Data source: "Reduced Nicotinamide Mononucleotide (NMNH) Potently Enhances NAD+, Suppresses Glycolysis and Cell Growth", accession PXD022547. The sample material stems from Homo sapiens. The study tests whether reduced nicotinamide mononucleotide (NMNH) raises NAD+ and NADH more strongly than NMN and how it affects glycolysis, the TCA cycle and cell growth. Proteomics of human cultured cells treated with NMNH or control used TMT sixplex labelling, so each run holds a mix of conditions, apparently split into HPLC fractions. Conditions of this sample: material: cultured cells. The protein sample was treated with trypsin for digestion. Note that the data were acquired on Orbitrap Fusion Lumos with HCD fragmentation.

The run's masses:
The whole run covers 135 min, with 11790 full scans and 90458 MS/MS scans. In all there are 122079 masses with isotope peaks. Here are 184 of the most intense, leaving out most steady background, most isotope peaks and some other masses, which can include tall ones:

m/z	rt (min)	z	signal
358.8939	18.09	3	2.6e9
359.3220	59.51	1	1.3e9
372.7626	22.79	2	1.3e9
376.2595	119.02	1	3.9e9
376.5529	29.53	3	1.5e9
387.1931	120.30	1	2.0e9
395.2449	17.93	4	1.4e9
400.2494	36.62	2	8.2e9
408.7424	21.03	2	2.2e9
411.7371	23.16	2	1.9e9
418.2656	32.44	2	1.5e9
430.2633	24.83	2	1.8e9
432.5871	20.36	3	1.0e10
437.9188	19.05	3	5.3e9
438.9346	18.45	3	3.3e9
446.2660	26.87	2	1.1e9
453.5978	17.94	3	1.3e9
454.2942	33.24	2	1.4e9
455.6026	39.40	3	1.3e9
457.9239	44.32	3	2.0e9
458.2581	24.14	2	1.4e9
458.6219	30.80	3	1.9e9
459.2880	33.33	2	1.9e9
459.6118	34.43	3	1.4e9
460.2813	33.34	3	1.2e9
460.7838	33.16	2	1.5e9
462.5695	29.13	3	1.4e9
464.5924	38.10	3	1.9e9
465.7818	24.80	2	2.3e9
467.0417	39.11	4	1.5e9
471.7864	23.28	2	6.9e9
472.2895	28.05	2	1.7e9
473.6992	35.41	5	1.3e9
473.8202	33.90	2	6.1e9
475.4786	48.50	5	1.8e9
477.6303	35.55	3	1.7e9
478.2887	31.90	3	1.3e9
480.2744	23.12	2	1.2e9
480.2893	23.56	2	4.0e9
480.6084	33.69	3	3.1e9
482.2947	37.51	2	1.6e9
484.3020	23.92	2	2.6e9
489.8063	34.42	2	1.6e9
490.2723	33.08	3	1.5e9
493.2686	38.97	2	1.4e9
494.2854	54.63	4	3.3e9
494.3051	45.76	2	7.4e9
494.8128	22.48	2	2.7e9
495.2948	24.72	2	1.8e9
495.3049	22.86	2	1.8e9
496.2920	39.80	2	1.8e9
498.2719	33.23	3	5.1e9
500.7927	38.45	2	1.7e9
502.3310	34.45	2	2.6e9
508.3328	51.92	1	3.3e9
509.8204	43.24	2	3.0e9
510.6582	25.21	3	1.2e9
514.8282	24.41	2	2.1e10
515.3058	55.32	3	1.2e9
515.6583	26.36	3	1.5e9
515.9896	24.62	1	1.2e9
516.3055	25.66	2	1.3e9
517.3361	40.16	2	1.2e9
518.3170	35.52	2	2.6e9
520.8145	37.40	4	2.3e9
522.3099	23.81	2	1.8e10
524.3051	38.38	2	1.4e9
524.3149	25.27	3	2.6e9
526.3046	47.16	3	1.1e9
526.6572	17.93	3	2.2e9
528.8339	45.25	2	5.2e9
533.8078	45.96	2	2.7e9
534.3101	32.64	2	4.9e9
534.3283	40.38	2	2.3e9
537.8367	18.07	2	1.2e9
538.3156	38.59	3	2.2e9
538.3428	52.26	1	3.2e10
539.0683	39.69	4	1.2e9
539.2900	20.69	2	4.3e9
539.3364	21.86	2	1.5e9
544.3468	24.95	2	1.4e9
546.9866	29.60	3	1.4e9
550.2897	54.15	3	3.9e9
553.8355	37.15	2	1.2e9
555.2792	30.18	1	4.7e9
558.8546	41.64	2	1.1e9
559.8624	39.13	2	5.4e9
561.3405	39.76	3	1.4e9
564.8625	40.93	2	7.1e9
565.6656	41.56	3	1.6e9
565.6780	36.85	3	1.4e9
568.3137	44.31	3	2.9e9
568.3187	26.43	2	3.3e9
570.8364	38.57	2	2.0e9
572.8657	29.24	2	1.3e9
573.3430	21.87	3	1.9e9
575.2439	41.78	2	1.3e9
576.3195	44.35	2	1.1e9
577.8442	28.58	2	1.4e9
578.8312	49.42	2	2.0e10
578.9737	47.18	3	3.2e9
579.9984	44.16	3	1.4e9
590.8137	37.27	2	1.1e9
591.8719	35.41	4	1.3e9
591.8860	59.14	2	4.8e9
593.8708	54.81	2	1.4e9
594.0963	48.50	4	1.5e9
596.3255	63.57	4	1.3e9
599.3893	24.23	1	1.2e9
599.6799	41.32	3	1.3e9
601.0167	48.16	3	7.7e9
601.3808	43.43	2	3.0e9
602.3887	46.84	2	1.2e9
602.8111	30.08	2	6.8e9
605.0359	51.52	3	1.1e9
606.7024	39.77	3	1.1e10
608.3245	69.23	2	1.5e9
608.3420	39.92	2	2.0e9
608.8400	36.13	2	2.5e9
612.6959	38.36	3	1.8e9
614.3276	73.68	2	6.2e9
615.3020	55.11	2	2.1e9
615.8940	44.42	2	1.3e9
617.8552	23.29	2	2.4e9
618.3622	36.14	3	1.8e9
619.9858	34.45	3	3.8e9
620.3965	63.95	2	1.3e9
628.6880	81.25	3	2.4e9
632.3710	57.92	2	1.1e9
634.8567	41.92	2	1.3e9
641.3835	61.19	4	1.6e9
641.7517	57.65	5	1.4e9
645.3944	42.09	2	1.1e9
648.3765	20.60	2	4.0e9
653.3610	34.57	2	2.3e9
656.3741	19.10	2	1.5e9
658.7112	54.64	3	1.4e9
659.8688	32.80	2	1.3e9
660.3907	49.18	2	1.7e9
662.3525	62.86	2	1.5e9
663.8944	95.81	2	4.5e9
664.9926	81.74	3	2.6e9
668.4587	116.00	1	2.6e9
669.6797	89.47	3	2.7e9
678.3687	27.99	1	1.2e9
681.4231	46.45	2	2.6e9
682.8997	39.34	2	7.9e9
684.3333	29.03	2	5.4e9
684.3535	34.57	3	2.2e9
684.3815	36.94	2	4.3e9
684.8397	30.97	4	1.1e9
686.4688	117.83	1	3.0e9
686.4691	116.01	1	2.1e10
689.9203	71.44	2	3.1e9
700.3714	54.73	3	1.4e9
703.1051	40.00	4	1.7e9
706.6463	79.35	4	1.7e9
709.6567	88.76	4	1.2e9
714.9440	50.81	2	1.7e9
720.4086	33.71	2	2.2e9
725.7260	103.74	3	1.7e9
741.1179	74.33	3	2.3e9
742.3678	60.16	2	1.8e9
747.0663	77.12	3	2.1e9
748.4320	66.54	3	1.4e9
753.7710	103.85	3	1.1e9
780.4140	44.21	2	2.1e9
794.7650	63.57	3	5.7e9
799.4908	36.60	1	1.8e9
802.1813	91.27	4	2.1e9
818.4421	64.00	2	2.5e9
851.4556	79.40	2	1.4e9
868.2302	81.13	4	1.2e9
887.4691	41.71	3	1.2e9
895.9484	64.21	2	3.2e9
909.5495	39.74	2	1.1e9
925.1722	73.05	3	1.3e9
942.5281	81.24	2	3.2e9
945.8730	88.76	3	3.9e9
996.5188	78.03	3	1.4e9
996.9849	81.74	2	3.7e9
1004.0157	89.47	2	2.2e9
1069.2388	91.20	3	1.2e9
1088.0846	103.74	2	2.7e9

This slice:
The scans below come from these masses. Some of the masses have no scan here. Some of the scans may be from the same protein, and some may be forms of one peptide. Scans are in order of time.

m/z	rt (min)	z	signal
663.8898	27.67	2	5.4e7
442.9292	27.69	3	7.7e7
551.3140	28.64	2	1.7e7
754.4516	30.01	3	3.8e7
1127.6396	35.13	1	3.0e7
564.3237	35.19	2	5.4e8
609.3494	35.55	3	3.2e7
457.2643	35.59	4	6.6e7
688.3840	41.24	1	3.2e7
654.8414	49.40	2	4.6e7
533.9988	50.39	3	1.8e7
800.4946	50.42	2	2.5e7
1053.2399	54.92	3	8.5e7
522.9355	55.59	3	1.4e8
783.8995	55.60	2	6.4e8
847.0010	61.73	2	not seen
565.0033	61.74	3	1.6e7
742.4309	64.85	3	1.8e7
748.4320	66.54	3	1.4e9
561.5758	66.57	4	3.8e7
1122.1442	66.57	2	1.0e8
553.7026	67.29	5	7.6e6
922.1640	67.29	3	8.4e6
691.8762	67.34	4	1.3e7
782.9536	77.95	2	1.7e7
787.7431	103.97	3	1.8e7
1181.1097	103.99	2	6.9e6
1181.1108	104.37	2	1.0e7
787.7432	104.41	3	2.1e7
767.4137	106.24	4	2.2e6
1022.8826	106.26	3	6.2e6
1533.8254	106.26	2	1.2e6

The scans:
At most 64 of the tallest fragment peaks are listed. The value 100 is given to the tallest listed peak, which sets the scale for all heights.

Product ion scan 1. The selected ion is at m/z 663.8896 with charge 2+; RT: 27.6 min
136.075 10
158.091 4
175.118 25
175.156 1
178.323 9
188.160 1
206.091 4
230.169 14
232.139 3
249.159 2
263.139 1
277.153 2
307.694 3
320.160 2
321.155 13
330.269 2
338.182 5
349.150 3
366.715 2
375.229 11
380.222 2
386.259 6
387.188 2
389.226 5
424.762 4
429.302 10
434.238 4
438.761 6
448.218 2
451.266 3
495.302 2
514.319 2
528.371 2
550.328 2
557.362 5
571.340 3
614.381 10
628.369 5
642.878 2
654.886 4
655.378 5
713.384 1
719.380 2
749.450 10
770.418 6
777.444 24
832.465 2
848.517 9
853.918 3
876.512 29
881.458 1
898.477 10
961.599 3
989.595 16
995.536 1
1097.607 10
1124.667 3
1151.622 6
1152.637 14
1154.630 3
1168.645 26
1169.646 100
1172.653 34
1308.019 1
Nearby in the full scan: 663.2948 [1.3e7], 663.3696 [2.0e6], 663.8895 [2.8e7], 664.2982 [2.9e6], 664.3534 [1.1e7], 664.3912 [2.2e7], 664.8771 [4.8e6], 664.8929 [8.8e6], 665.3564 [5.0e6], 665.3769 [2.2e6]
ID: AK[TMT6plex]QGYVIYR
Probability: 99%
Fragment matches:
- y1, 175.118
- y2, 338.182
- y3, 451.266
- y6, 770.418
- y7, 898.477
- y8(2+), 628.369
- b2, 429.302
- b3, 557.362
- b4, 614.381
- b4(2+), 307.694
- b5, 777.444
- b5(2+), 389.226
- b6, 876.512
- b6(2+), 438.761
- b7, 989.595
- b7(2+), 495.302
- y1-17, 158.091
- y2-17, 321.155
- y3-17, 434.238
- y7-17, 881.458
- b5-18(2+), 380.222
- a5, 749.450
- a6, 848.517
- a7, 961.599
- precursor-18(2+), 654.886
- precursor-17(2+), 655.378
- int. IY-28, 249.159
- int. YV, 263.139
- int. IY, 277.153
- int. GYV, 320.160
- int. QGY, 349.150
- int. QGYV, 448.218
- imm. Y, 136.075
- whole tag, 230.169

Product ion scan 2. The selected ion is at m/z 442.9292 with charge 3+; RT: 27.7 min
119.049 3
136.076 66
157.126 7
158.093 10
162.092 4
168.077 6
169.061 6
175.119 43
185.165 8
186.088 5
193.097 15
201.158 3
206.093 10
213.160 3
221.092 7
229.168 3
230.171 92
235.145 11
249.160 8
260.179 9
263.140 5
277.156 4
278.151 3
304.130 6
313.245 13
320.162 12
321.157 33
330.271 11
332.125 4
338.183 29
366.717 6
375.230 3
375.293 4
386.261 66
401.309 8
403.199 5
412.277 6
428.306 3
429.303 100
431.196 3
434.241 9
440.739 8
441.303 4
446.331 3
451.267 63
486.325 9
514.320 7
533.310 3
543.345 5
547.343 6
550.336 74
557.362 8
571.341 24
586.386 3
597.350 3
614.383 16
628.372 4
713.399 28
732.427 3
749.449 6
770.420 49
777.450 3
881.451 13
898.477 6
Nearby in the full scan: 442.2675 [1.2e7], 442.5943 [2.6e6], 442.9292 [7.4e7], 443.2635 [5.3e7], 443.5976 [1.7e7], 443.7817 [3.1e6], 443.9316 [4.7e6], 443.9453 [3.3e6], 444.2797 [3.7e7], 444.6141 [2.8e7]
Same neutral mass as scan 1, at another charge and at about the same time. Recurring here: scan 1's b4, b5, y1, y2, y3, y6, y7 and y8(2+).
ID: AK[TMT6plex]QGYVIYR
Probability: 99%
Fragment matches:
- y1, 175.119
- y2, 338.183
- y3, 451.267
- y4, 550.336
- y5, 713.399
- y6, 770.420
- y7, 898.477
- y8(2+), 628.372
- b2, 429.303
- b3, 557.362
- b4, 614.383
- b5, 777.450
- y1-17, 158.093
- y2-17, 321.157
- y3-17, 434.241
- y4-17, 533.310
- y7-17, 881.451
- b2-17, 412.277
- a2, 401.309
- a4, 586.386
- a5, 749.449
- int. VI-28, 185.165
- int. QG, 186.088
- int. GY-28, 193.097
- int. VI, 213.160
- int. GY, 221.092
- int. YV-28, 235.145
- int. IY-28, 249.160
- int. YV, 263.140
- int. IY, 277.156
- int. GYV, 320.162
- int. K[TMT6plex]Q, 486.325
- int. K[TMT6plex]QG, 543.345
- imm. Y, 136.076
- whole tag, 230.171

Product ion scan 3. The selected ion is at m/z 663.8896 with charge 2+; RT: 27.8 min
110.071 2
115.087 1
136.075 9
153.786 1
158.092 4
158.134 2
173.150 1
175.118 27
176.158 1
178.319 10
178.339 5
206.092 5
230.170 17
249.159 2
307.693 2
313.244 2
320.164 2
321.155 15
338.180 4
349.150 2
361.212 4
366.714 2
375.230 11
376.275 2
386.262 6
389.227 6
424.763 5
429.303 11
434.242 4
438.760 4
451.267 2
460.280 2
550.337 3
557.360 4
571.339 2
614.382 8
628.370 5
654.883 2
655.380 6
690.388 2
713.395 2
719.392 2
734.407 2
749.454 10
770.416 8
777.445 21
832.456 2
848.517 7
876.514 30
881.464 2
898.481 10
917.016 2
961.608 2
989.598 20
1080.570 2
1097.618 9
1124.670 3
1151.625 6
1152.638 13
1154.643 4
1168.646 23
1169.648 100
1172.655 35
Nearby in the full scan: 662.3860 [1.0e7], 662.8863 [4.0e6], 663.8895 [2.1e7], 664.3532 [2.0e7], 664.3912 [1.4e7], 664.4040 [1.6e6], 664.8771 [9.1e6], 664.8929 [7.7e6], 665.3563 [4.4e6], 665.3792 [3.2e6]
Same precursor as scan 1 and at about the same time. Recurring here: scan 1's b6(2+), b7, y1, y2, y3, y6, y7 and y8(2+).
ID: AK[TMT6plex]QGYVIYR
Probability: 99%
Fragment matches:
- y1, 175.118
- y2, 338.180
- y3, 451.267
- y4, 550.337
- y5, 713.395
- y6, 770.416
- y7, 898.481
- y8(2+), 628.370
- b2, 429.303
- b3, 557.360
- b4, 614.382
- b4(2+), 307.693
- b5, 777.445
- b5(2+), 389.227
- b6, 876.514
- b6(2+), 438.760
- b7, 989.598
- y1-17, 158.092
- y2-17, 321.155
- y3-17, 434.242
- y7-17, 881.464
- a5, 749.454
- a6, 848.517
- a7, 961.608
- precursor-18(2+), 654.883
- precursor-17(2+), 655.380
- int. QGY, 349.150
- imm. Y, 136.075
- whole tag, 230.170

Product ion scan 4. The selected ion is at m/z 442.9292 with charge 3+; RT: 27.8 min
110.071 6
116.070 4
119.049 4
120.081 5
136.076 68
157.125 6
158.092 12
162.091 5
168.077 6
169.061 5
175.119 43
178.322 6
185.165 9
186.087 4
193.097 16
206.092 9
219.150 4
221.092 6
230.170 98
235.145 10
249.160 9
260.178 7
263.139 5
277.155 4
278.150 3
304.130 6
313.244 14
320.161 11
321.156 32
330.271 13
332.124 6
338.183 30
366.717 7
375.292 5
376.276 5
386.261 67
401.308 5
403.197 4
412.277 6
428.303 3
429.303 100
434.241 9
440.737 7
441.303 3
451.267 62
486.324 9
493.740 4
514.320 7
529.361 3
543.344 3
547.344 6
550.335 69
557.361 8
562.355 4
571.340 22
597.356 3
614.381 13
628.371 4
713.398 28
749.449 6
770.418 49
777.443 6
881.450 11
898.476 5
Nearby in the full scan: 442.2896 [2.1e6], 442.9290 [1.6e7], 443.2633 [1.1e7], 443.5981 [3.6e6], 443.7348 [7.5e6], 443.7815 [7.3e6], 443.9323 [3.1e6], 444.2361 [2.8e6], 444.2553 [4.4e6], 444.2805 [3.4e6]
The same precursor as scan 2 and at about the same time. Recurring here: scan 2's y1, y2, y3, y4, y5, y6, y7 and y8(2+).
ID: AK[TMT6plex]QGYVIYR
Probability: 99%
Fragment matches:
- y1, 175.119
- y2, 338.183
- y3, 451.267
- y4, 550.335
- y5, 713.398
- y6, 770.418
- y7, 898.476
- y8(2+), 628.371
- b2, 429.303
- b3, 557.361
- b4, 614.381
- b5, 777.443
- y1-17, 158.092
- y2-17, 321.156
- y3-17, 434.241
- y7-17, 881.450
- b2-17, 412.277
- b4-17, 597.356
- a2, 401.308
- a3, 529.361
- a5, 749.449
- int. QG, 186.087
- int. GY-28, 193.097
- int. GY, 221.092
- int. YV-28, 235.145
- int. IY-28, 249.160
- int. YV, 263.139
- int. IY, 277.155
- int. GYV, 320.161
- int. K[TMT6plex]Q, 486.324
- int. K[TMT6plex]QG, 543.344
- imm. Y, 136.076
- whole tag, 230.170

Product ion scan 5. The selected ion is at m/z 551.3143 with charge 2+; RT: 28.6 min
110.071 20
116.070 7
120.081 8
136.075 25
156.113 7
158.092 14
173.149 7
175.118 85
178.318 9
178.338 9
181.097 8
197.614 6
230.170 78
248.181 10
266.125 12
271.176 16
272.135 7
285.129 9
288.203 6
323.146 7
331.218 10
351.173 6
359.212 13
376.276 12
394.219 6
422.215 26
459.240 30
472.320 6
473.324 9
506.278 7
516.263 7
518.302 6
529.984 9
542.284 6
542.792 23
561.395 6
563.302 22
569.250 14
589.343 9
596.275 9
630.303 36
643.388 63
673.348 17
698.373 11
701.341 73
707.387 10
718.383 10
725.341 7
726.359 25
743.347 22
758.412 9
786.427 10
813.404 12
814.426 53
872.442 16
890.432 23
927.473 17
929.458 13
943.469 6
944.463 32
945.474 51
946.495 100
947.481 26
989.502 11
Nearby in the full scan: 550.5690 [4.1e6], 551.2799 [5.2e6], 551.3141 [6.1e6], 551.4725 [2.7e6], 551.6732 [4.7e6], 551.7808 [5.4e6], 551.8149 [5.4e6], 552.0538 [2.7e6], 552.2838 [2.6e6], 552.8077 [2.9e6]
ID: [TMT6plex]-NDGNAILR
Probability: 99%
Fragment matches:
- y1, 175.118
- y2, 288.203
- y4, 472.320
- y6, 643.388
- y7, 758.412
- b2, 459.240
- b3, 516.263
- b4, 630.303
- b5, 701.341
- b6, 814.426
- y1-17, 158.092
- y2-17, 271.176
- a5, 673.348
- a6, 786.427
- whole tag, 230.170

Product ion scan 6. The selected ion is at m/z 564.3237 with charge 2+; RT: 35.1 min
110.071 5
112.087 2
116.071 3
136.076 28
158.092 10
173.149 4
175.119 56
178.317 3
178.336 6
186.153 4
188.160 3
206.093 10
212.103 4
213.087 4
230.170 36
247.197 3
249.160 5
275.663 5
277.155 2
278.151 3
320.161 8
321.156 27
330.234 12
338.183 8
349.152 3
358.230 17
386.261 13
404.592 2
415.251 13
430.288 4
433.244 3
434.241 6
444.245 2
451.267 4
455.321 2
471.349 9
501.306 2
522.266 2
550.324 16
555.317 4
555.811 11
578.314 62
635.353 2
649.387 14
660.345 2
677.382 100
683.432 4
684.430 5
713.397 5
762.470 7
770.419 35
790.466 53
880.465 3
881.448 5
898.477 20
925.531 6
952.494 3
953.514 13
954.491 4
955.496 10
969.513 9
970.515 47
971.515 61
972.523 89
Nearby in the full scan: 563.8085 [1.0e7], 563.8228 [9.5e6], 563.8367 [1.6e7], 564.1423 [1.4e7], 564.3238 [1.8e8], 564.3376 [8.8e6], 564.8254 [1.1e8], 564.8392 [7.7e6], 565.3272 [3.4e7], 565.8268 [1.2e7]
Relative to scan 1, this peptide measures about 199.13 Da lighter. Shared peaks include that scan's y1, y2, y3 and y6. Moved by the same mass: that scan's b3 to 358.230 (b1 here), b4 to 415.251 (b2 here), b5 to 578.314 (b3 here), b6 to 677.382 (b4 here), b7 to 790.466 (b5 here).
ID: [TMT6plex]-QGYVIYR
Probability: 99%
Fragment matches:
- y1, 175.119
- y2, 338.183
- y3, 451.267
- y5, 713.397
- y6, 770.419
- b1, 358.230
- b2, 415.251
- b3, 578.314
- b4, 677.382
- b5, 790.466
- y1-17, 158.092
- y2-17, 321.156
- y3-17, 434.241
- a1, 330.234
- a4, 649.387
- a5, 762.470
- precursor-18(2+), 555.317
- precursor-17(2+), 555.811
- int. IY-28, 249.160
- int. IY, 277.155
- int. GYV, 320.161
- int. GYVI, 433.244
- imm. R-17, 112.087
- imm. Y, 136.076
- whole tag, 230.170

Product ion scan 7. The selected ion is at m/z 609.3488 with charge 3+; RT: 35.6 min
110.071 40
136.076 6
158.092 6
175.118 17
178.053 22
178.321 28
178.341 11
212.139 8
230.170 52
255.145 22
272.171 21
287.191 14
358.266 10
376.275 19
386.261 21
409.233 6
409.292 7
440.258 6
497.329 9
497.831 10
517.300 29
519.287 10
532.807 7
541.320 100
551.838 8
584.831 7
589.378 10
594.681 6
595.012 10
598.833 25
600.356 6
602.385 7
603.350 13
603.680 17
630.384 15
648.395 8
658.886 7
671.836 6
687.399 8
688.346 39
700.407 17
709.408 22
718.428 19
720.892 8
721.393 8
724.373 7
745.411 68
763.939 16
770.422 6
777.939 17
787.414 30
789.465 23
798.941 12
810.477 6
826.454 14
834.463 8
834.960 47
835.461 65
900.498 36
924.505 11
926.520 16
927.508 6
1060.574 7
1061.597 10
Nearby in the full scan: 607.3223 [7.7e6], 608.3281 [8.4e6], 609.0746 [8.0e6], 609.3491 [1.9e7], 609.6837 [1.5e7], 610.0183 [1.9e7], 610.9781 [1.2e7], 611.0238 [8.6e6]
ID: [TMT6plex]-GVMIN[Deamidated]K[TMT6plex]DVTHPR
Probability: 99%
Fragment matches:
- y1, 175.118
- y2, 272.171
- y3, 409.233
- y6, 724.373
- y7(2+), 541.320
- y8(2+), 598.833
- y10(2+), 720.892
- y11(2+), 770.422
- b1, 287.191
- b2, 386.261
- b3, 517.300
- b4, 630.384
- b5, 745.411
- b6(2+), 551.838
- b8(2+), 658.886
- b9(2+), 709.408
- b10(2+), 777.939
- y1-17, 158.092
- y2-17, 255.145
- y7-17(2+), 532.807
- b9-18(2+), 700.407
- a2, 358.266
- a4, 602.385
- precursor-18(3+), 603.350
- precursor-17(3+), 603.680
- imm. H, 110.071
- whole tag, 230.170
- y10(2+) M+1, 721.393

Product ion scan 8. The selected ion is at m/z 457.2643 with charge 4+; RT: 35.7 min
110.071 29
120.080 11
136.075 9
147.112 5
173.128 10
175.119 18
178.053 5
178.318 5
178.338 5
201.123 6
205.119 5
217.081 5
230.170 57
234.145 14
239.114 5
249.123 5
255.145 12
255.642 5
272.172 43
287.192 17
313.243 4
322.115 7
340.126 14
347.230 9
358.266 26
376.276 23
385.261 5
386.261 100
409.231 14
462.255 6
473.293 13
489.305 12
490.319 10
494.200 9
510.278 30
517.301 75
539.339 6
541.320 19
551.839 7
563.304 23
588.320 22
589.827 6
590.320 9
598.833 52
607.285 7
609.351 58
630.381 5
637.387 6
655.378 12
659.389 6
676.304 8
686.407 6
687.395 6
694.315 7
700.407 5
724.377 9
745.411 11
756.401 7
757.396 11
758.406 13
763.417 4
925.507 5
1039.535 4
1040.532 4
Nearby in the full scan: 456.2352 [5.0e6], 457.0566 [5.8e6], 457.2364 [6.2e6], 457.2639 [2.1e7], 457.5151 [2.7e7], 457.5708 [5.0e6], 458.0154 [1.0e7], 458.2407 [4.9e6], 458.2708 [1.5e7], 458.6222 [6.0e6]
Same neutral mass as scan 7, at another charge and at about the same time. The peaks in common include scan 7's b5, b6(2+), y1, y2, y3, y6, y7(2+) and y8(2+).
ID: [TMT6plex]-GVMIN[Deamidated]K[TMT6plex]DVTHPR
Probability: 99%
Fragment matches:
- y1, 175.119
- y2, 272.172
- y3, 409.231
- y3(2+), 205.119
- y4, 510.278
- y4(2+), 255.642
- y5, 609.351
- y6, 724.377
- y7(2+), 541.320
- y8(2+), 598.833
- y9(2+), 655.378
- b1, 287.192
- b2, 386.261
- b3, 517.301
- b4, 630.381
- b5, 745.411
- b6(2+), 551.839
- y2-17, 255.145
- y8-18(2+), 589.827
- y8-17(2+), 590.320
- b9-18(2+), 700.407
- a2, 358.266
- a3, 489.305
- int. VT-28, 173.128
- int. VT, 201.123
- int. TH, 239.114
- int. N[Deamidated]K[TMT6plex], 473.293
- int. N[Deamidated]K[TMT6plex]D, 588.320
- imm. H, 110.071
- whole tag, 230.170

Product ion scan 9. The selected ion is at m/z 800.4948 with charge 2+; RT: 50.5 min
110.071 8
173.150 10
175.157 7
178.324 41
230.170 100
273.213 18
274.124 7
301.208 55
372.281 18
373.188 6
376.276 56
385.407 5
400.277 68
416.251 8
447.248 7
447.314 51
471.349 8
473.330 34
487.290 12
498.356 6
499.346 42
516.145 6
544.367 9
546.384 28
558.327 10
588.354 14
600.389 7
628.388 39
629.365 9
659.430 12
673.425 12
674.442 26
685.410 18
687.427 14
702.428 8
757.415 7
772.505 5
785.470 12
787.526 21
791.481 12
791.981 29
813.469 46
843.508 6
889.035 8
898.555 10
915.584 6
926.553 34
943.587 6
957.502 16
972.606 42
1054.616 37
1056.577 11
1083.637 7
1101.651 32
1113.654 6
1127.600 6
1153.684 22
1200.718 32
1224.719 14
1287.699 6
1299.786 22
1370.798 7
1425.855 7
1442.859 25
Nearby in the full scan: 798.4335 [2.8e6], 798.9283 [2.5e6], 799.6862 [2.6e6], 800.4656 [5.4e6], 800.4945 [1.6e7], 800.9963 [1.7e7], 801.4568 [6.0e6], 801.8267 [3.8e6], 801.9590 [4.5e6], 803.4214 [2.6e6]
ID: [TMT6plex]-AVVEGQLQVAK[TMT6plex]
Probability: 99%
Fragment matches:
- y1, 376.276
- y2, 447.314
- y3, 546.384
- y4, 674.442
- y5, 787.526
- y6, 915.584
- y7, 972.606
- y8, 1101.651
- y9, 1200.718
- y10, 1299.786
- b1, 301.208
- b2, 400.277
- b3, 499.346
- b4, 628.388
- b5, 685.410
- b6, 813.469
- b7, 926.553
- b8, 1054.616
- b9, 1153.684
- b10, 1224.719
- y6-17, 898.555
- y8-18, 1083.637
- a1, 273.213
- a2, 372.281
- a3, 471.349
- a4, 600.389
- a6, 785.470
- precursor-17(2+), 791.981
- whole tag, 230.170
Apparently also in the isolation window: [TMT6plex]-WAAAQAEVAPK[TMT6plex], charge 2, m/z 800.47; its peaks: y2 473.330, b2 487.290, y3 544.367, b3 558.327, b4 629.365, b7 957.502, b8 1056.577, y9 1113.654, b9 1127.600

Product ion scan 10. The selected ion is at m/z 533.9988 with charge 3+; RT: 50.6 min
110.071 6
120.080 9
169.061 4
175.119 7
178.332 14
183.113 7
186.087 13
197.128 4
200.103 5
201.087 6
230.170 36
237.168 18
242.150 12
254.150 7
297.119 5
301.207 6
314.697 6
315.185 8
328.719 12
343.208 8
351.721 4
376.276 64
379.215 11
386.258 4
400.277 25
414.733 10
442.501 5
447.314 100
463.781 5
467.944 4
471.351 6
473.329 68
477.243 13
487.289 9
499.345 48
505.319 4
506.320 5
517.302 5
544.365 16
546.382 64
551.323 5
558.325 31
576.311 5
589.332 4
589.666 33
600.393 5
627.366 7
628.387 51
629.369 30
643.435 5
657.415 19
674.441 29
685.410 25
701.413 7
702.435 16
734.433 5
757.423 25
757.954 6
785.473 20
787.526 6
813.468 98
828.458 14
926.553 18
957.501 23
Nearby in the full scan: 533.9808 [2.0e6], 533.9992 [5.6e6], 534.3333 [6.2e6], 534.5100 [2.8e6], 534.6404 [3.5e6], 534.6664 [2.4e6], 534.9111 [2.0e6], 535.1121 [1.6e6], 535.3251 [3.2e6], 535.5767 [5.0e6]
The same neutral mass as scan 9, in a different charge state and at about the same time. Shared peaks include scan 9's b5, b6, b7, y1, y2, y3, y4 and y5.
ID: [TMT6plex]-AVVEGQLQVAK[TMT6plex]
Probability: 99%
Fragment matches:
- y1, 376.276
- y2, 447.314
- y3, 546.382
- y4, 674.441
- y5, 787.526
- y8(2+), 551.323
- b1, 301.207
- b2, 400.277
- b3, 499.345
- b4, 628.387
- b5, 685.410
- b6, 813.468
- b7, 926.553
- y4-17, 657.415
- a3, 471.351
- a4, 600.393
- a6, 785.473
- int. GQ, 186.087
- int. QL, 242.150
- whole tag, 230.170

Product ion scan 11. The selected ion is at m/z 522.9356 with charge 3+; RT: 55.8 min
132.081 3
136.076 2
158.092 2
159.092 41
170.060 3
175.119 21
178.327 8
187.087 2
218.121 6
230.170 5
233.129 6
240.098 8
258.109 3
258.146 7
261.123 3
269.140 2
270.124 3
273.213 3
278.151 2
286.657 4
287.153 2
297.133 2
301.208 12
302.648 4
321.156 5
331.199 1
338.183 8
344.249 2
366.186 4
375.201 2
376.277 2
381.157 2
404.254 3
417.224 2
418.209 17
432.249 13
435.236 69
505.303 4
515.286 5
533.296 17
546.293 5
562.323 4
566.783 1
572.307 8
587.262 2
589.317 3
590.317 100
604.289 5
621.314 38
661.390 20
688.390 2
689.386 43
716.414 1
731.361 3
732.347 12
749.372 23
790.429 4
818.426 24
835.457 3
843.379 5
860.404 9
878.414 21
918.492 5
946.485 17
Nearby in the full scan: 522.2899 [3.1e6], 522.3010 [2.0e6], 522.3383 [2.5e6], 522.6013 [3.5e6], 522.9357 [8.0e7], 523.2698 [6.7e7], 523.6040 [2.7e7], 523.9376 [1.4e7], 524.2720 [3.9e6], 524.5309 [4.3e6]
ID: [TMT6plex]-AMTGVEQWPYR
Probability: 99%
Fragment matches:
- y1, 175.119
- y2, 338.183
- y3, 435.236
- y3(2+), 218.121
- y4, 621.314
- y5, 749.372
- y6, 878.414
- b1, 301.208
- b2, 432.249
- b3, 533.296
- b4, 590.317
- b5, 689.386
- b6, 818.426
- b7, 946.485
- y1-17, 158.092
- y2-17, 321.156
- y3-18, 417.224
- y3-17, 418.209
- y4-17, 604.289
- y4-17(2+), 302.648
- y5-17, 732.347
- y6-18, 860.404
- b3-18, 515.286
- b4-18, 572.307
- a1, 273.213
- a2, 404.254
- a3, 505.303
- a4, 562.323
- a5, 661.390
- a6, 790.429
- a7, 918.492
- int. PY-28, 233.129
- int. EQ-18, 240.098
- int. EQ, 258.109
- int. TGV, 258.146
- int. PY, 261.123
- imm. Y, 136.076
- imm. W, 159.092
- whole tag, 230.170

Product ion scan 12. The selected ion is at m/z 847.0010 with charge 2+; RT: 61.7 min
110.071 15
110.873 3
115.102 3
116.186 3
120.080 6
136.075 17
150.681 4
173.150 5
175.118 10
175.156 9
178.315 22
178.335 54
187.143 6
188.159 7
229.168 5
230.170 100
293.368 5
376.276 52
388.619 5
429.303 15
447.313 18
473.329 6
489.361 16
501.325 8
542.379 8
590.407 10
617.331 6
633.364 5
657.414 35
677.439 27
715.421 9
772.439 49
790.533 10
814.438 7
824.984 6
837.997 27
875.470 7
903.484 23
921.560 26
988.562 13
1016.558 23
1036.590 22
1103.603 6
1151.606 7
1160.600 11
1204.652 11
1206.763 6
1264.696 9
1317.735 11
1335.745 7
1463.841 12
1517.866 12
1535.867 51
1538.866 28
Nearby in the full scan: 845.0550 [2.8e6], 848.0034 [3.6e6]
ID: K[TMT6plex]ALDDMISTLK[TMT6plex]
Probability: 80%
Not ruled out: [TMT6plex]-KALDDMISTLK[TMT6plex] 15%
Too few site-determining ions to place the modification firmly.
Fragment matches under the best match:
- y1, 376.276
- y2, 489.361
- y3, 590.407
- y4, 677.439
- y5, 790.533
- y6, 921.560
- y7, 1036.590
- y8, 1151.606
- y9, 1264.696
- y10, 1335.745
- b2, 429.303
- b3, 542.379
- b4, 657.414
- b5, 772.439
- b6, 903.484
- b7, 1016.558
- b8, 1103.603
- b9, 1204.652
- b10, 1317.735
- precursor-18(2+), 837.997
- whole tag, 230.170

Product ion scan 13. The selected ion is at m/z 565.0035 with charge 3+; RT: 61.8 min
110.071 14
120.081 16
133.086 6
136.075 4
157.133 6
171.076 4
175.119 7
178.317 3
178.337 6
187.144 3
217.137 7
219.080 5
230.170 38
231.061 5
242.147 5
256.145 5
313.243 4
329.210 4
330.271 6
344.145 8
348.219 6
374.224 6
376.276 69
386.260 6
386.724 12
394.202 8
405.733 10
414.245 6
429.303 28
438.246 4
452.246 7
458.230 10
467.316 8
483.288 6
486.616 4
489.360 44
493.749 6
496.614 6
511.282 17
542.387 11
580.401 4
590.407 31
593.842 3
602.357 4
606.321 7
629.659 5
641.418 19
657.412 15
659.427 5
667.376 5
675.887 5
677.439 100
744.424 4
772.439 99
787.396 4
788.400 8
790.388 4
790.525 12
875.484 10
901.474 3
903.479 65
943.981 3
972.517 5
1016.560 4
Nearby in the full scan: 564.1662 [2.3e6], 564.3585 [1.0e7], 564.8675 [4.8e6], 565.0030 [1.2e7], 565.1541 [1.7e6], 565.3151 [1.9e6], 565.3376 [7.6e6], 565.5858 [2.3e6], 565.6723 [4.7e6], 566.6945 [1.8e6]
ID: K[TMT6plex]ALDDMISTLK[TMT6plex]
Probability: 95%
Fragment matches:
- y1, 376.276
- y2, 489.360
- y3, 590.407
- y4, 677.439
- y5, 790.525
- b2, 429.303
- b3, 542.387
- b4, 657.412
- b4(2+), 329.210
- b5, 772.439
- b5(2+), 386.724
- b6, 903.479
- b6(2+), 452.246
- b7, 1016.560
- y4-18, 659.427
- a1, 330.271
- a6, 875.484
- int. DD, 231.061
- int. LDD, 344.145
- whole tag, 230.170

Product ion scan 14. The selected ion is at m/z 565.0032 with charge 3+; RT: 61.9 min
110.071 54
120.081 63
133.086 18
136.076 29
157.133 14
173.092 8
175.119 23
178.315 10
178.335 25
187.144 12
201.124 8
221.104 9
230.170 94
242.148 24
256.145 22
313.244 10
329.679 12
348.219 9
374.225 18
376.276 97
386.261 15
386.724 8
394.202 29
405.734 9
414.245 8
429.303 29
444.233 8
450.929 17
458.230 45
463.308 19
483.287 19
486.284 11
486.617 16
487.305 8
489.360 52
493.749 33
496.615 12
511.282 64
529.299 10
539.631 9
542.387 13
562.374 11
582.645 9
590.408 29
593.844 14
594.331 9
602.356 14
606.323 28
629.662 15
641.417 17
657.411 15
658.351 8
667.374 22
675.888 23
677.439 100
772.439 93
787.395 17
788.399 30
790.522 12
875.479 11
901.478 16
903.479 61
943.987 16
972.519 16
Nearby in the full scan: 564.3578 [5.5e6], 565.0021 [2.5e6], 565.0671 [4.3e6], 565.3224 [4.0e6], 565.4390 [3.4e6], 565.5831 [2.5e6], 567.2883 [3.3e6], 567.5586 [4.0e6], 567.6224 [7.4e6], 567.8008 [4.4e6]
Same precursor as scan 13 and at about the same time. Recurring here: that scan's b5, b5(2+), b6, y1, y2, y3, y4 and y5.
ID: K[TMT6plex]ALDDMISTLK[TMT6plex]
Probability: 98%
Fragment matches:
- y1, 376.276
- y2, 489.360
- y3, 590.408
- y4, 677.439
- y5, 790.522
- b2, 429.303
- b3, 542.387
- b4, 657.411
- b5, 772.439
- b5(2+), 386.724
- b6, 903.479
- whole tag, 230.170

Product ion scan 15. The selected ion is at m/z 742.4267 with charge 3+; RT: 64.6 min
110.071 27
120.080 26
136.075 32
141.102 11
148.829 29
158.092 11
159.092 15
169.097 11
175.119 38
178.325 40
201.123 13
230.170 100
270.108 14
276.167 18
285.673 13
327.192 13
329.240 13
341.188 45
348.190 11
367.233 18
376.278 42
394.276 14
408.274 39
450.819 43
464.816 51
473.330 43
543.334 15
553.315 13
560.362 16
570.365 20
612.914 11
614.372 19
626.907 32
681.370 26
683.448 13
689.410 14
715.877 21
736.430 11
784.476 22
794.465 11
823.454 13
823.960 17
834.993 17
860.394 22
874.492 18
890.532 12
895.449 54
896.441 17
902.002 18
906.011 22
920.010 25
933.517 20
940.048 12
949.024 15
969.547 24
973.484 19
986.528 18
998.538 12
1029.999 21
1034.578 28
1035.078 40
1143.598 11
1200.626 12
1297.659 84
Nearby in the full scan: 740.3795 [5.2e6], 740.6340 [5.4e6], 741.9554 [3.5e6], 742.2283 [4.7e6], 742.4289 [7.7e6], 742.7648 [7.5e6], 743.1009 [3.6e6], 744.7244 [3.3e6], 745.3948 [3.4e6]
ID: [TMT6plex]-VEK[TMT6plex]IPGGIIED[Dehydrated]SC[Carbamidomethyl]VLR
Probability: 55%
Not ruled out: [TMT6plex]-VEK[TMT6plex]IPGGIIEDS[Dehydrated]C[Carbamidomethyl]VLR 20%; [TMT6plex]-VEK[TMT6plex]IPGGIIE[Dehydrated]DSC[Carbamidomethyl]VLR 10%
Too few site-determining ions to place the modification firmly.
Fragment matches under the best match:
- y1, 175.119
- y7, 860.394
- y8, 973.484
- y12, 1297.659
- y15(2+), 949.024
- b1, 329.240
- b3(2+), 408.274
- b4(2+), 464.816
- b7(2+), 570.365
- b8(2+), 626.907
- b9(2+), 683.448
- b13(2+), 920.010
- b14(2+), 969.547
- y1-17, 158.092
- precursor-18(3+), 736.430
- whole tag, 230.170

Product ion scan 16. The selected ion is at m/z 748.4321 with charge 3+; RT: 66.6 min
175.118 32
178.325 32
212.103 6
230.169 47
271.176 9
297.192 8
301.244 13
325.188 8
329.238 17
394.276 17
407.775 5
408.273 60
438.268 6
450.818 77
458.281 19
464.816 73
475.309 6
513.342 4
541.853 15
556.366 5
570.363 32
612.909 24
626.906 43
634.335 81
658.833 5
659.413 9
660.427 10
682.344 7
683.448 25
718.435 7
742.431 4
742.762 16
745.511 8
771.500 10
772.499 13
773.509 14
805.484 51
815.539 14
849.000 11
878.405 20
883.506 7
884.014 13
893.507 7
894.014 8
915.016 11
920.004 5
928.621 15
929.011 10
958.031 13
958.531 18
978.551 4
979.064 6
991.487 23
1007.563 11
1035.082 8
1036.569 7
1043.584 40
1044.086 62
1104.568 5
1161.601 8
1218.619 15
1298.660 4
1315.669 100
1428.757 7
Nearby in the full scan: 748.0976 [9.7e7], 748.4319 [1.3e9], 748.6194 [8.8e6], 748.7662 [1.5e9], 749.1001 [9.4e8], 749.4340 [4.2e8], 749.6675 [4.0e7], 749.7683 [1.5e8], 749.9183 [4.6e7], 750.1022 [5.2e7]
ID: [TMT6plex]-VEK[TMT6plex]IPGGIIEDSC[Carbamidomethyl]VLR
Probability: 99%
Fragment matches:
- y1, 175.118
- y5, 634.335
- y7, 878.405
- y8, 991.487
- y9, 1104.568
- y10, 1161.601
- y11, 1218.619
- y12, 1315.669
- y13, 1428.757
- y14(2+), 893.507
- y15(2+), 958.031
- b1, 329.238
- b2, 458.281
- b3, 815.539
- b3(2+), 408.273
- b4, 928.621
- b4(2+), 464.816
- b5(2+), 513.342
- b6(2+), 541.853
- b7(2+), 570.363
- b8(2+), 626.906
- b9(2+), 683.448
- b11(2+), 805.484
- b12(2+), 849.000
- b13(2+), 929.011
- b14(2+), 978.551
- b15(2+), 1035.082
- y2-17, 271.176
- b13-18(2+), 920.004
- a1, 301.244
- precursor-18(3+), 742.431
- precursor-17(3+), 742.762
- int. PGG, 212.103
- int. IPGG, 325.188
- int. PGGII, 438.268
- whole tag, 230.169
- y14(2+) M+1, 894.014
- y15(2+) M+1, 958.531

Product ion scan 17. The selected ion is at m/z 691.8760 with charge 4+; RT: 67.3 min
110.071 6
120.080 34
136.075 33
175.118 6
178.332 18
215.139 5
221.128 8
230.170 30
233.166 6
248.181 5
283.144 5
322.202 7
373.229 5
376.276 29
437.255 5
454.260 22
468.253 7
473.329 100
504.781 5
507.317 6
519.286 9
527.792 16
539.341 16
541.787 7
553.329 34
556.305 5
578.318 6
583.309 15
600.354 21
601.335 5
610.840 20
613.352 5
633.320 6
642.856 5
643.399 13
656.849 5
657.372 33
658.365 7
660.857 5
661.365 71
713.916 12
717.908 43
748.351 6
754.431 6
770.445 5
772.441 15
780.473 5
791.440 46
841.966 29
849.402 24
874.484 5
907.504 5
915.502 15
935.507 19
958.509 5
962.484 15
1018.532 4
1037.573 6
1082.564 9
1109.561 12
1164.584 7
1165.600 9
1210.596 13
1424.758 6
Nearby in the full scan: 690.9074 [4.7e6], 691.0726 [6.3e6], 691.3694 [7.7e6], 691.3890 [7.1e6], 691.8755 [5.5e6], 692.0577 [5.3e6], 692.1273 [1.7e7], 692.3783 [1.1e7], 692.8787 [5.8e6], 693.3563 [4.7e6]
ID: K[TMT6plex]IGDEYFTFITDC[Carbamidomethyl]K[TMT6plex]DPK[TMT6plex]
Probability: 99%
Fragment matches:
- y1, 376.276
- y2, 473.329
- y5(2+), 553.329
- y6(2+), 610.840
- y7(2+), 661.365
- y8(2+), 717.908
- y9(2+), 791.440
- y10(2+), 841.966
- y11(2+), 915.502
- b4, 643.399
- b4(2+), 322.202
- b5, 772.441
- b6, 935.507
- b6(2+), 468.253
- b7, 1082.564
- b7(2+), 541.787
- b5-18, 754.431
- b8-18, 1165.600
- b8-18(2+), 583.309
- b9-18(2+), 656.849
- a6, 907.504
- int. IT, 215.139
- int. DC[Carbamidomethyl]K[TMT6plex], 633.320
- int. DC[Carbamidomethyl]K[TMT6plex]D, 748.351
- imm. F, 120.080
- imm. Y, 136.075
- whole tag, 230.170

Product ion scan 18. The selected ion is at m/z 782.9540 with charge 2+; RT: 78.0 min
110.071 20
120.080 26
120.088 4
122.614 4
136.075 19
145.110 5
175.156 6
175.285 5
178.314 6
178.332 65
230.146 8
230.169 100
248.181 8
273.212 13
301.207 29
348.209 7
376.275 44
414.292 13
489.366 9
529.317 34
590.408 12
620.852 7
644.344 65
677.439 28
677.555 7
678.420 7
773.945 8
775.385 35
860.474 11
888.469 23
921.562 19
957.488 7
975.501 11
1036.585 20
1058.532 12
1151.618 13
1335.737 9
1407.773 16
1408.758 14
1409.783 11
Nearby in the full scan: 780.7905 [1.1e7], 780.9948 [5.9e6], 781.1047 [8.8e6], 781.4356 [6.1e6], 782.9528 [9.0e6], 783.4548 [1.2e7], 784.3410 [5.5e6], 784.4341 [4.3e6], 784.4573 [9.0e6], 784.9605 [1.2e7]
Against scan 14, this peptide measures about 128.09 Da lighter. Recurring here: scan 14's y1, y3 and y4. Shifted by that mass: that scan's b2 to 301.207 (b1 here), b3 to 414.292 (b2 here), b4 to 529.317 (b3 here), b5 to 644.344 (b4 here), b6 to 775.385 (b5 here).
ID: [TMT6plex]-ALDDMISTLK[TMT6plex]
Probability: 99%
Fragment matches:
- y1, 376.275
- y3, 590.408
- y4, 677.439
- y6, 921.562
- y7, 1036.585
- y8, 1151.618
- b1, 301.207
- b2, 414.292
- b3, 529.317
- b4, 644.344
- b5, 775.385
- b6, 888.469
- b7, 975.501
- b7-18, 957.488
- b8-18, 1058.532
- a1, 273.212
- a6, 860.474
- precursor-18(2+), 773.945
- whole tag, 230.169

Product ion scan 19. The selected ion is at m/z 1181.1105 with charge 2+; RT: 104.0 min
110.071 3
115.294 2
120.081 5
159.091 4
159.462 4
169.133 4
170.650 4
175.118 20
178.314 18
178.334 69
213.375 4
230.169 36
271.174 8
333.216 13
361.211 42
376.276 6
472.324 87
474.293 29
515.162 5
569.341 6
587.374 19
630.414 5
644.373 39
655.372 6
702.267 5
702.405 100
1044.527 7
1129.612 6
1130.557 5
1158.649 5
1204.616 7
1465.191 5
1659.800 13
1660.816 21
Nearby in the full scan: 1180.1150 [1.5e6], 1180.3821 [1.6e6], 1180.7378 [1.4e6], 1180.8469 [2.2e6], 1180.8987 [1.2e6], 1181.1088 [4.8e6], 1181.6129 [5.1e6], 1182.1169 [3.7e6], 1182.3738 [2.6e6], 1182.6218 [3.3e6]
ID: [TMT6plex]-MLLDPMGGIVMTNDGN[Deamidated]AILR
Probability: 90%
Fragment matches:
- y1, 175.118
- y4, 472.324
- y6, 644.373
- y11, 1204.616
- y16, 1659.800
- b1, 361.211
- b2, 474.293
- b3, 587.374
- b4, 702.405
- b8, 1044.527
- y2-17, 271.174
- a1, 333.216
- whole tag, 230.169
- y16 M+1, 1660.816

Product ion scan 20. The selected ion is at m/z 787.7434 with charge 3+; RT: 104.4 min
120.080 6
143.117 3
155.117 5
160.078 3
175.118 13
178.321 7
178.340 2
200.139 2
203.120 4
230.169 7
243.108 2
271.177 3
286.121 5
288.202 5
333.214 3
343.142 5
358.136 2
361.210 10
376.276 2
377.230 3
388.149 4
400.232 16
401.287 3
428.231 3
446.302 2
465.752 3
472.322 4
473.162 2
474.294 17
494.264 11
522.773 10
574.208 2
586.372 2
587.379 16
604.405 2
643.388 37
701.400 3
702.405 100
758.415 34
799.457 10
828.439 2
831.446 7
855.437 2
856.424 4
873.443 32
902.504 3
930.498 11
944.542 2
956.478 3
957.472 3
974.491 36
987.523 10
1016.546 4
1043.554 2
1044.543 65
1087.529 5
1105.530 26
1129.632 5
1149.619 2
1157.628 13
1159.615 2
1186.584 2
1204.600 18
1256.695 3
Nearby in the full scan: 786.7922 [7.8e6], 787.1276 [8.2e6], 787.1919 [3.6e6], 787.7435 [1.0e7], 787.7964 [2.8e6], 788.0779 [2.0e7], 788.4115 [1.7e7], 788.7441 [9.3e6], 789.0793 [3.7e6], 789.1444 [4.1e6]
Same neutral mass as scan 19, at another charge and at about the same time. A modification may sit on another residue here, which would move the fragments between the two sites. The peaks in common include that scan's b1, b2, b3, b4, b8, y1, y4 and y11.
ID: [TMT6plex]-MLLDPMGGIVMTN[Deamidated]DGNAILR
Probability: 99%
Fragment matches:
- y1, 175.118
- y2, 288.202
- y3, 401.287
- y4, 472.322
- y5, 586.372
- y6, 643.388
- y7, 758.415
- y8, 873.443
- y9, 974.491
- y10, 1105.530
- y11, 1204.600
- b1, 361.210
- b2, 474.294
- b3, 587.379
- b4, 702.405
- b5, 799.457
- b6, 930.498
- b7, 987.523
- b8, 1044.543
- b9, 1157.628
- b10, 1256.695
- y2-17, 271.177
- y8-18, 855.437
- y9-18, 956.478
- y9-17, 957.472
- y10-18, 1087.529
- y11-18, 1186.584
- a1, 333.214
- a2, 446.302
- a6, 902.504
- a8, 1016.546
- a9, 1129.632
- int. GNA, 243.108
- int. PMG, 286.121
- int. PMGG, 343.142
- int. DGNA, 358.136
- whole tag, 230.169

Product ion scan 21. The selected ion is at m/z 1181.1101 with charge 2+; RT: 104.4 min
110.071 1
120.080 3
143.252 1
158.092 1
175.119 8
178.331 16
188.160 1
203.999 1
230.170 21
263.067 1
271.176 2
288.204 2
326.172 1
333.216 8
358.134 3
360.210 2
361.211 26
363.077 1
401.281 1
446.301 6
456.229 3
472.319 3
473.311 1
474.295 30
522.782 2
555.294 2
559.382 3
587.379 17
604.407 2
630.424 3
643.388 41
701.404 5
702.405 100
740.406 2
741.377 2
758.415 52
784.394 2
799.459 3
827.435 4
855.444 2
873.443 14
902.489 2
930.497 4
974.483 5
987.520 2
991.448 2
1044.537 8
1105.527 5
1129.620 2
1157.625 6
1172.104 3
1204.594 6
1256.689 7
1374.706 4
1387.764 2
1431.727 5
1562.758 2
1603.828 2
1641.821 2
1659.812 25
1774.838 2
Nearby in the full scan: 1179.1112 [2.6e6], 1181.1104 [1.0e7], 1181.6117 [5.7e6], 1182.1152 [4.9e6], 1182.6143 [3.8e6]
Same precursor as scan 19 and at about the same time. A modification may sit on another residue here, which would move the fragments between the two sites. The peaks in common include that scan's b2, b3, b4, b8, y1, y4, y11 and y16.
ID: [TMT6plex]-MLLDPMGGIVMTN[Deamidated]DGNAILR
Probability: 99%
Fragment matches:
- y1, 175.119
- y2, 288.204
- y3, 401.281
- y4, 472.319
- y6, 643.388
- y7, 758.415
- y8, 873.443
- y9, 974.483
- y10, 1105.527
- y11, 1204.594
- y13, 1374.706
- y14, 1431.727
- y15, 1562.758
- y16, 1659.812
- y17, 1774.838
- b1, 361.211
- b2, 474.295
- b3, 587.379
- b4, 702.405
- b5, 799.459
- b6, 930.497
- b7, 987.520
- b8, 1044.537
- b9, 1157.625
- b10, 1256.689
- b13, 1603.828
- y1-17, 158.092
- y2-17, 271.176
- y7-18, 740.406
- y7-17, 741.377
- y8-18, 855.444
- y16-18, 1641.821
- a1, 333.216
- a2, 446.301
- a3, 559.382
- precursor-18(2+), 1172.104
- int. LDP, 326.172
- int. DGNA, 358.134
- int. PMGGI, 456.229
- int. PMGGIV, 555.294
- whole tag, 230.170

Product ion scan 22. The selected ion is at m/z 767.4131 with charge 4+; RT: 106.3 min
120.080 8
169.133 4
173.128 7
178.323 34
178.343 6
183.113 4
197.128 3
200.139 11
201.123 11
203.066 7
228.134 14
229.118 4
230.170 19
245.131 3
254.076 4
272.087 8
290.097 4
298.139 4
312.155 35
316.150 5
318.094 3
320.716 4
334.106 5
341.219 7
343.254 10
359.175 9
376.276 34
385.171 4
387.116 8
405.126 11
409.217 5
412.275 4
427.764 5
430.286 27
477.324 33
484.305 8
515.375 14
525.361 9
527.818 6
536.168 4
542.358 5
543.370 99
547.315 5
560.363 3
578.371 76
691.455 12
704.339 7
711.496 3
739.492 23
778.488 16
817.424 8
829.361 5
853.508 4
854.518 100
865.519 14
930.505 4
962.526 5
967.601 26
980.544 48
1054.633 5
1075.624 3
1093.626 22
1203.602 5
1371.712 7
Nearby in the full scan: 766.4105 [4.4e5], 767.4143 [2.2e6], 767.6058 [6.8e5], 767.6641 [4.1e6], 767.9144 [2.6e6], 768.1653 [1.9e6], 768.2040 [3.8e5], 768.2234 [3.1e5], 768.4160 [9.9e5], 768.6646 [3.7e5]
ID: [TMT6plex]-ISIPVDISDSDMMLNIIN[Deamidated]SSITTK[TMT6plex]
Probability: 99%
Fragment matches:
- y1, 376.276
- y2, 477.324
- y3, 578.371
- y4, 691.455
- y5, 778.488
- y6, 865.519
- y7, 980.544
- y8, 1093.626
- y8(2+), 547.315
- b1, 343.254
- b2, 430.286
- b3, 543.370
- b5, 739.492
- b6, 854.518
- b7, 967.601
- b8, 1054.633
- b11, 1371.712
- y3-18, 560.363
- y7-18, 962.526
- y8-18, 1075.624
- b2-18, 412.275
- b3-18, 525.361
- a3, 515.375
- a5, 711.496
- int. PV-28, 169.133
- int. SI-28, 173.128
- int. SI-18, 183.113
- int. PV, 197.128
- int. LN-28, 200.139
- int. SI, 201.123
- int. SD, 203.066
- int. LN, 228.134
- int. DI, 229.118
- int. ML, 245.131
- int. SDS-18, 272.087
- int. SDS, 290.097
- int. DIS-18, 298.139
- int. PVD, 312.155
- int. DIS, 316.150
- int. DSD, 318.094
- int. SDM, 334.106
- int. LNI, 341.219
- int. MLN, 359.175
- int. SDSD, 405.126
- whole tag, 230.170

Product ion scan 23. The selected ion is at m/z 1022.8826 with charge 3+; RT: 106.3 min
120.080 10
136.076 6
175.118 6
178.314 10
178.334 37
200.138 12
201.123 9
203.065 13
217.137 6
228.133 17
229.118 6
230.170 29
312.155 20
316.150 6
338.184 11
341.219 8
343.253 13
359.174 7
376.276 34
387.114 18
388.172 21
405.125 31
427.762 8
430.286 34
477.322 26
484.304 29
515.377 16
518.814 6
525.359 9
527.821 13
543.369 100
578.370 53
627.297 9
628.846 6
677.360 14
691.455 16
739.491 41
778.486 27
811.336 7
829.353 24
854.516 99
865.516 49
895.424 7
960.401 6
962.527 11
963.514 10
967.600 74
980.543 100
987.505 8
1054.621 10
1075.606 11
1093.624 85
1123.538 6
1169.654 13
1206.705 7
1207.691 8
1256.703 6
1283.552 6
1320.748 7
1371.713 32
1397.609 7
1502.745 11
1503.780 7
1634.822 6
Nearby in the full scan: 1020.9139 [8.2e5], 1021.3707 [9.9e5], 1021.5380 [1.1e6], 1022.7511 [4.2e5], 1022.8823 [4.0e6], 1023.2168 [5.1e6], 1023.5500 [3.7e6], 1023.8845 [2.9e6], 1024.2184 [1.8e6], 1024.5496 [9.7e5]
Same neutral mass as scan 22, at another charge and at about the same time. Shared peaks include scan 22's y1, y2, y3, y4, y5, y6, y7 and y8.
ID: [TMT6plex]-ISIPVDISDSDMMLNIIN[Deamidated]SSITTK[TMT6plex]
Probability: 99%
Fragment matches:
- y1, 376.276
- y2, 477.322
- y3, 578.370
- y4, 691.455
- y5, 778.486
- y6, 865.516
- y7, 980.543
- y8, 1093.624
- y9, 1206.705
- y10, 1320.748
- b1, 343.253
- b2, 430.286
- b3, 543.369
- b5, 739.491
- b6, 854.516
- b7, 967.600
- b8, 1054.621
- b9, 1169.654
- b10, 1256.703
- b11, 1371.713
- b12, 1502.745
- y7-18, 962.527
- y7-17, 963.514
- y8-18, 1075.606
- b3-18, 525.359
- a3, 515.377
- int. LN-28, 200.138
- int. SI, 201.123
- int. SD, 203.065
- int. LN, 228.133
- int. DI, 229.118
- int. PVD, 312.155
- int. DIS, 316.150
- int. LNI, 341.219
- int. MLN, 359.174
- int. SDSD, 405.125
- int. PVDISD, 627.297
- whole tag, 230.170

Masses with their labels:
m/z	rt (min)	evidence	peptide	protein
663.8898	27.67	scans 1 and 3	AK[TMT6plex]QGYVIYR	RPL15
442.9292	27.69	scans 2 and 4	AK[TMT6plex]QGYVIYR	RPL15
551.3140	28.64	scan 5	[TMT6plex]-NDGNAILR	CCT3
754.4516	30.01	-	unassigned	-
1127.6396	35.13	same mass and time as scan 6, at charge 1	[TMT6plex]-QGYVIYR	RPL15
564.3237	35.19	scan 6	[TMT6plex]-QGYVIYR	RPL15
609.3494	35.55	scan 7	[TMT6plex]-GVMIN[Deamidated]K[TMT6plex]DVTHPR	CCT3
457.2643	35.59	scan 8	[TMT6plex]-GVMIN[Deamidated]K[TMT6plex]DVTHPR	CCT3
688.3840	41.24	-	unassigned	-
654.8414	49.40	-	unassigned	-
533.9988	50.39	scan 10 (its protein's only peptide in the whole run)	[TMT6plex]-AVVEGQLQVAK[TMT6plex]	C11orf68 (rests on one peptide)
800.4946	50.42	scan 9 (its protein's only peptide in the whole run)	[TMT6plex]-AVVEGQLQVAK[TMT6plex]	C11orf68 (rests on one peptide)
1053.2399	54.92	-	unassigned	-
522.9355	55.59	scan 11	[TMT6plex]-AMTGVEQWPYR	CCT3
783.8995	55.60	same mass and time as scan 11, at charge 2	[TMT6plex]-AMTGVEQWPYR	CCT3
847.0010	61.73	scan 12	K[TMT6plex]ALDDMISTLK[TMT6plex] (site uncertain)	CCT3
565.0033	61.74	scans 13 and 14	K[TMT6plex]ALDDMISTLK[TMT6plex]	CCT3
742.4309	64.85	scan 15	[TMT6plex]-VEK[TMT6plex]IPGGIIED[Dehydrated]SC[Carbamidomethyl]VLR (site uncertain)	CCT3
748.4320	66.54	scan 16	[TMT6plex]-VEK[TMT6plex]IPGGIIEDSC[Carbamidomethyl]VLR	CCT3
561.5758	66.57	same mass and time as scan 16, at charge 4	[TMT6plex]-VEK[TMT6plex]IPGGIIEDSC[Carbamidomethyl]VLR	CCT3
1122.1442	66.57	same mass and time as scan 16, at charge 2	[TMT6plex]-VEK[TMT6plex]IPGGIIEDSC[Carbamidomethyl]VLR	CCT3
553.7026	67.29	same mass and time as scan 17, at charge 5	K[TMT6plex]IGDEYFTFITDC[Carbamidomethyl]K[TMT6plex]DPK[TMT6plex]	CCT3
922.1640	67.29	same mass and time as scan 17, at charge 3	K[TMT6plex]IGDEYFTFITDC[Carbamidomethyl]K[TMT6plex]DPK[TMT6plex]	CCT3
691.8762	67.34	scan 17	K[TMT6plex]IGDEYFTFITDC[Carbamidomethyl]K[TMT6plex]DPK[TMT6plex]	CCT3
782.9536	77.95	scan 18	[TMT6plex]-ALDDMISTLK[TMT6plex]	CCT3
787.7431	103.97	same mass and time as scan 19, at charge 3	[TMT6plex]-MLLDPMGGIVMTNDGN[Deamidated]AILR	CCT3
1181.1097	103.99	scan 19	[TMT6plex]-MLLDPMGGIVMTNDGN[Deamidated]AILR	CCT3
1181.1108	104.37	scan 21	[TMT6plex]-MLLDPMGGIVMTN[Deamidated]DGNAILR	CCT3
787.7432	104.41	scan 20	[TMT6plex]-MLLDPMGGIVMTN[Deamidated]DGNAILR	CCT3
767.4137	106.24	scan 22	[TMT6plex]-ISIPVDISDSDMMLNIIN[Deamidated]SSITTK[TMT6plex]	CCT3
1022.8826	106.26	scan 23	[TMT6plex]-ISIPVDISDSDMMLNIIN[Deamidated]SSITTK[TMT6plex]	CCT3
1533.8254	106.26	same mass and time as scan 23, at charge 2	[TMT6plex]-ISIPVDISDSDMMLNIIN[Deamidated]SSITTK[TMT6plex]	CCT3

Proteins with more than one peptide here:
- Scans 1, 2, 3, 4 and 6: 2 peptides of Large ribosomal subunit protein eL15 (RPL15, P61313). These scans cover residues 55-63 of its 204 residues.
- Scans 5, 7, 8, 11, 12, 13, 14, 15, 16, 17, 18, 19, 20, 21, 22 and 23: 9 peptides of T-complex protein 1 subunit gamma (CCT3, P49368). These scans cover residues 49-68, 128-138, 140-163, 201-228, 354-370 and 428-438 of its 545 residues.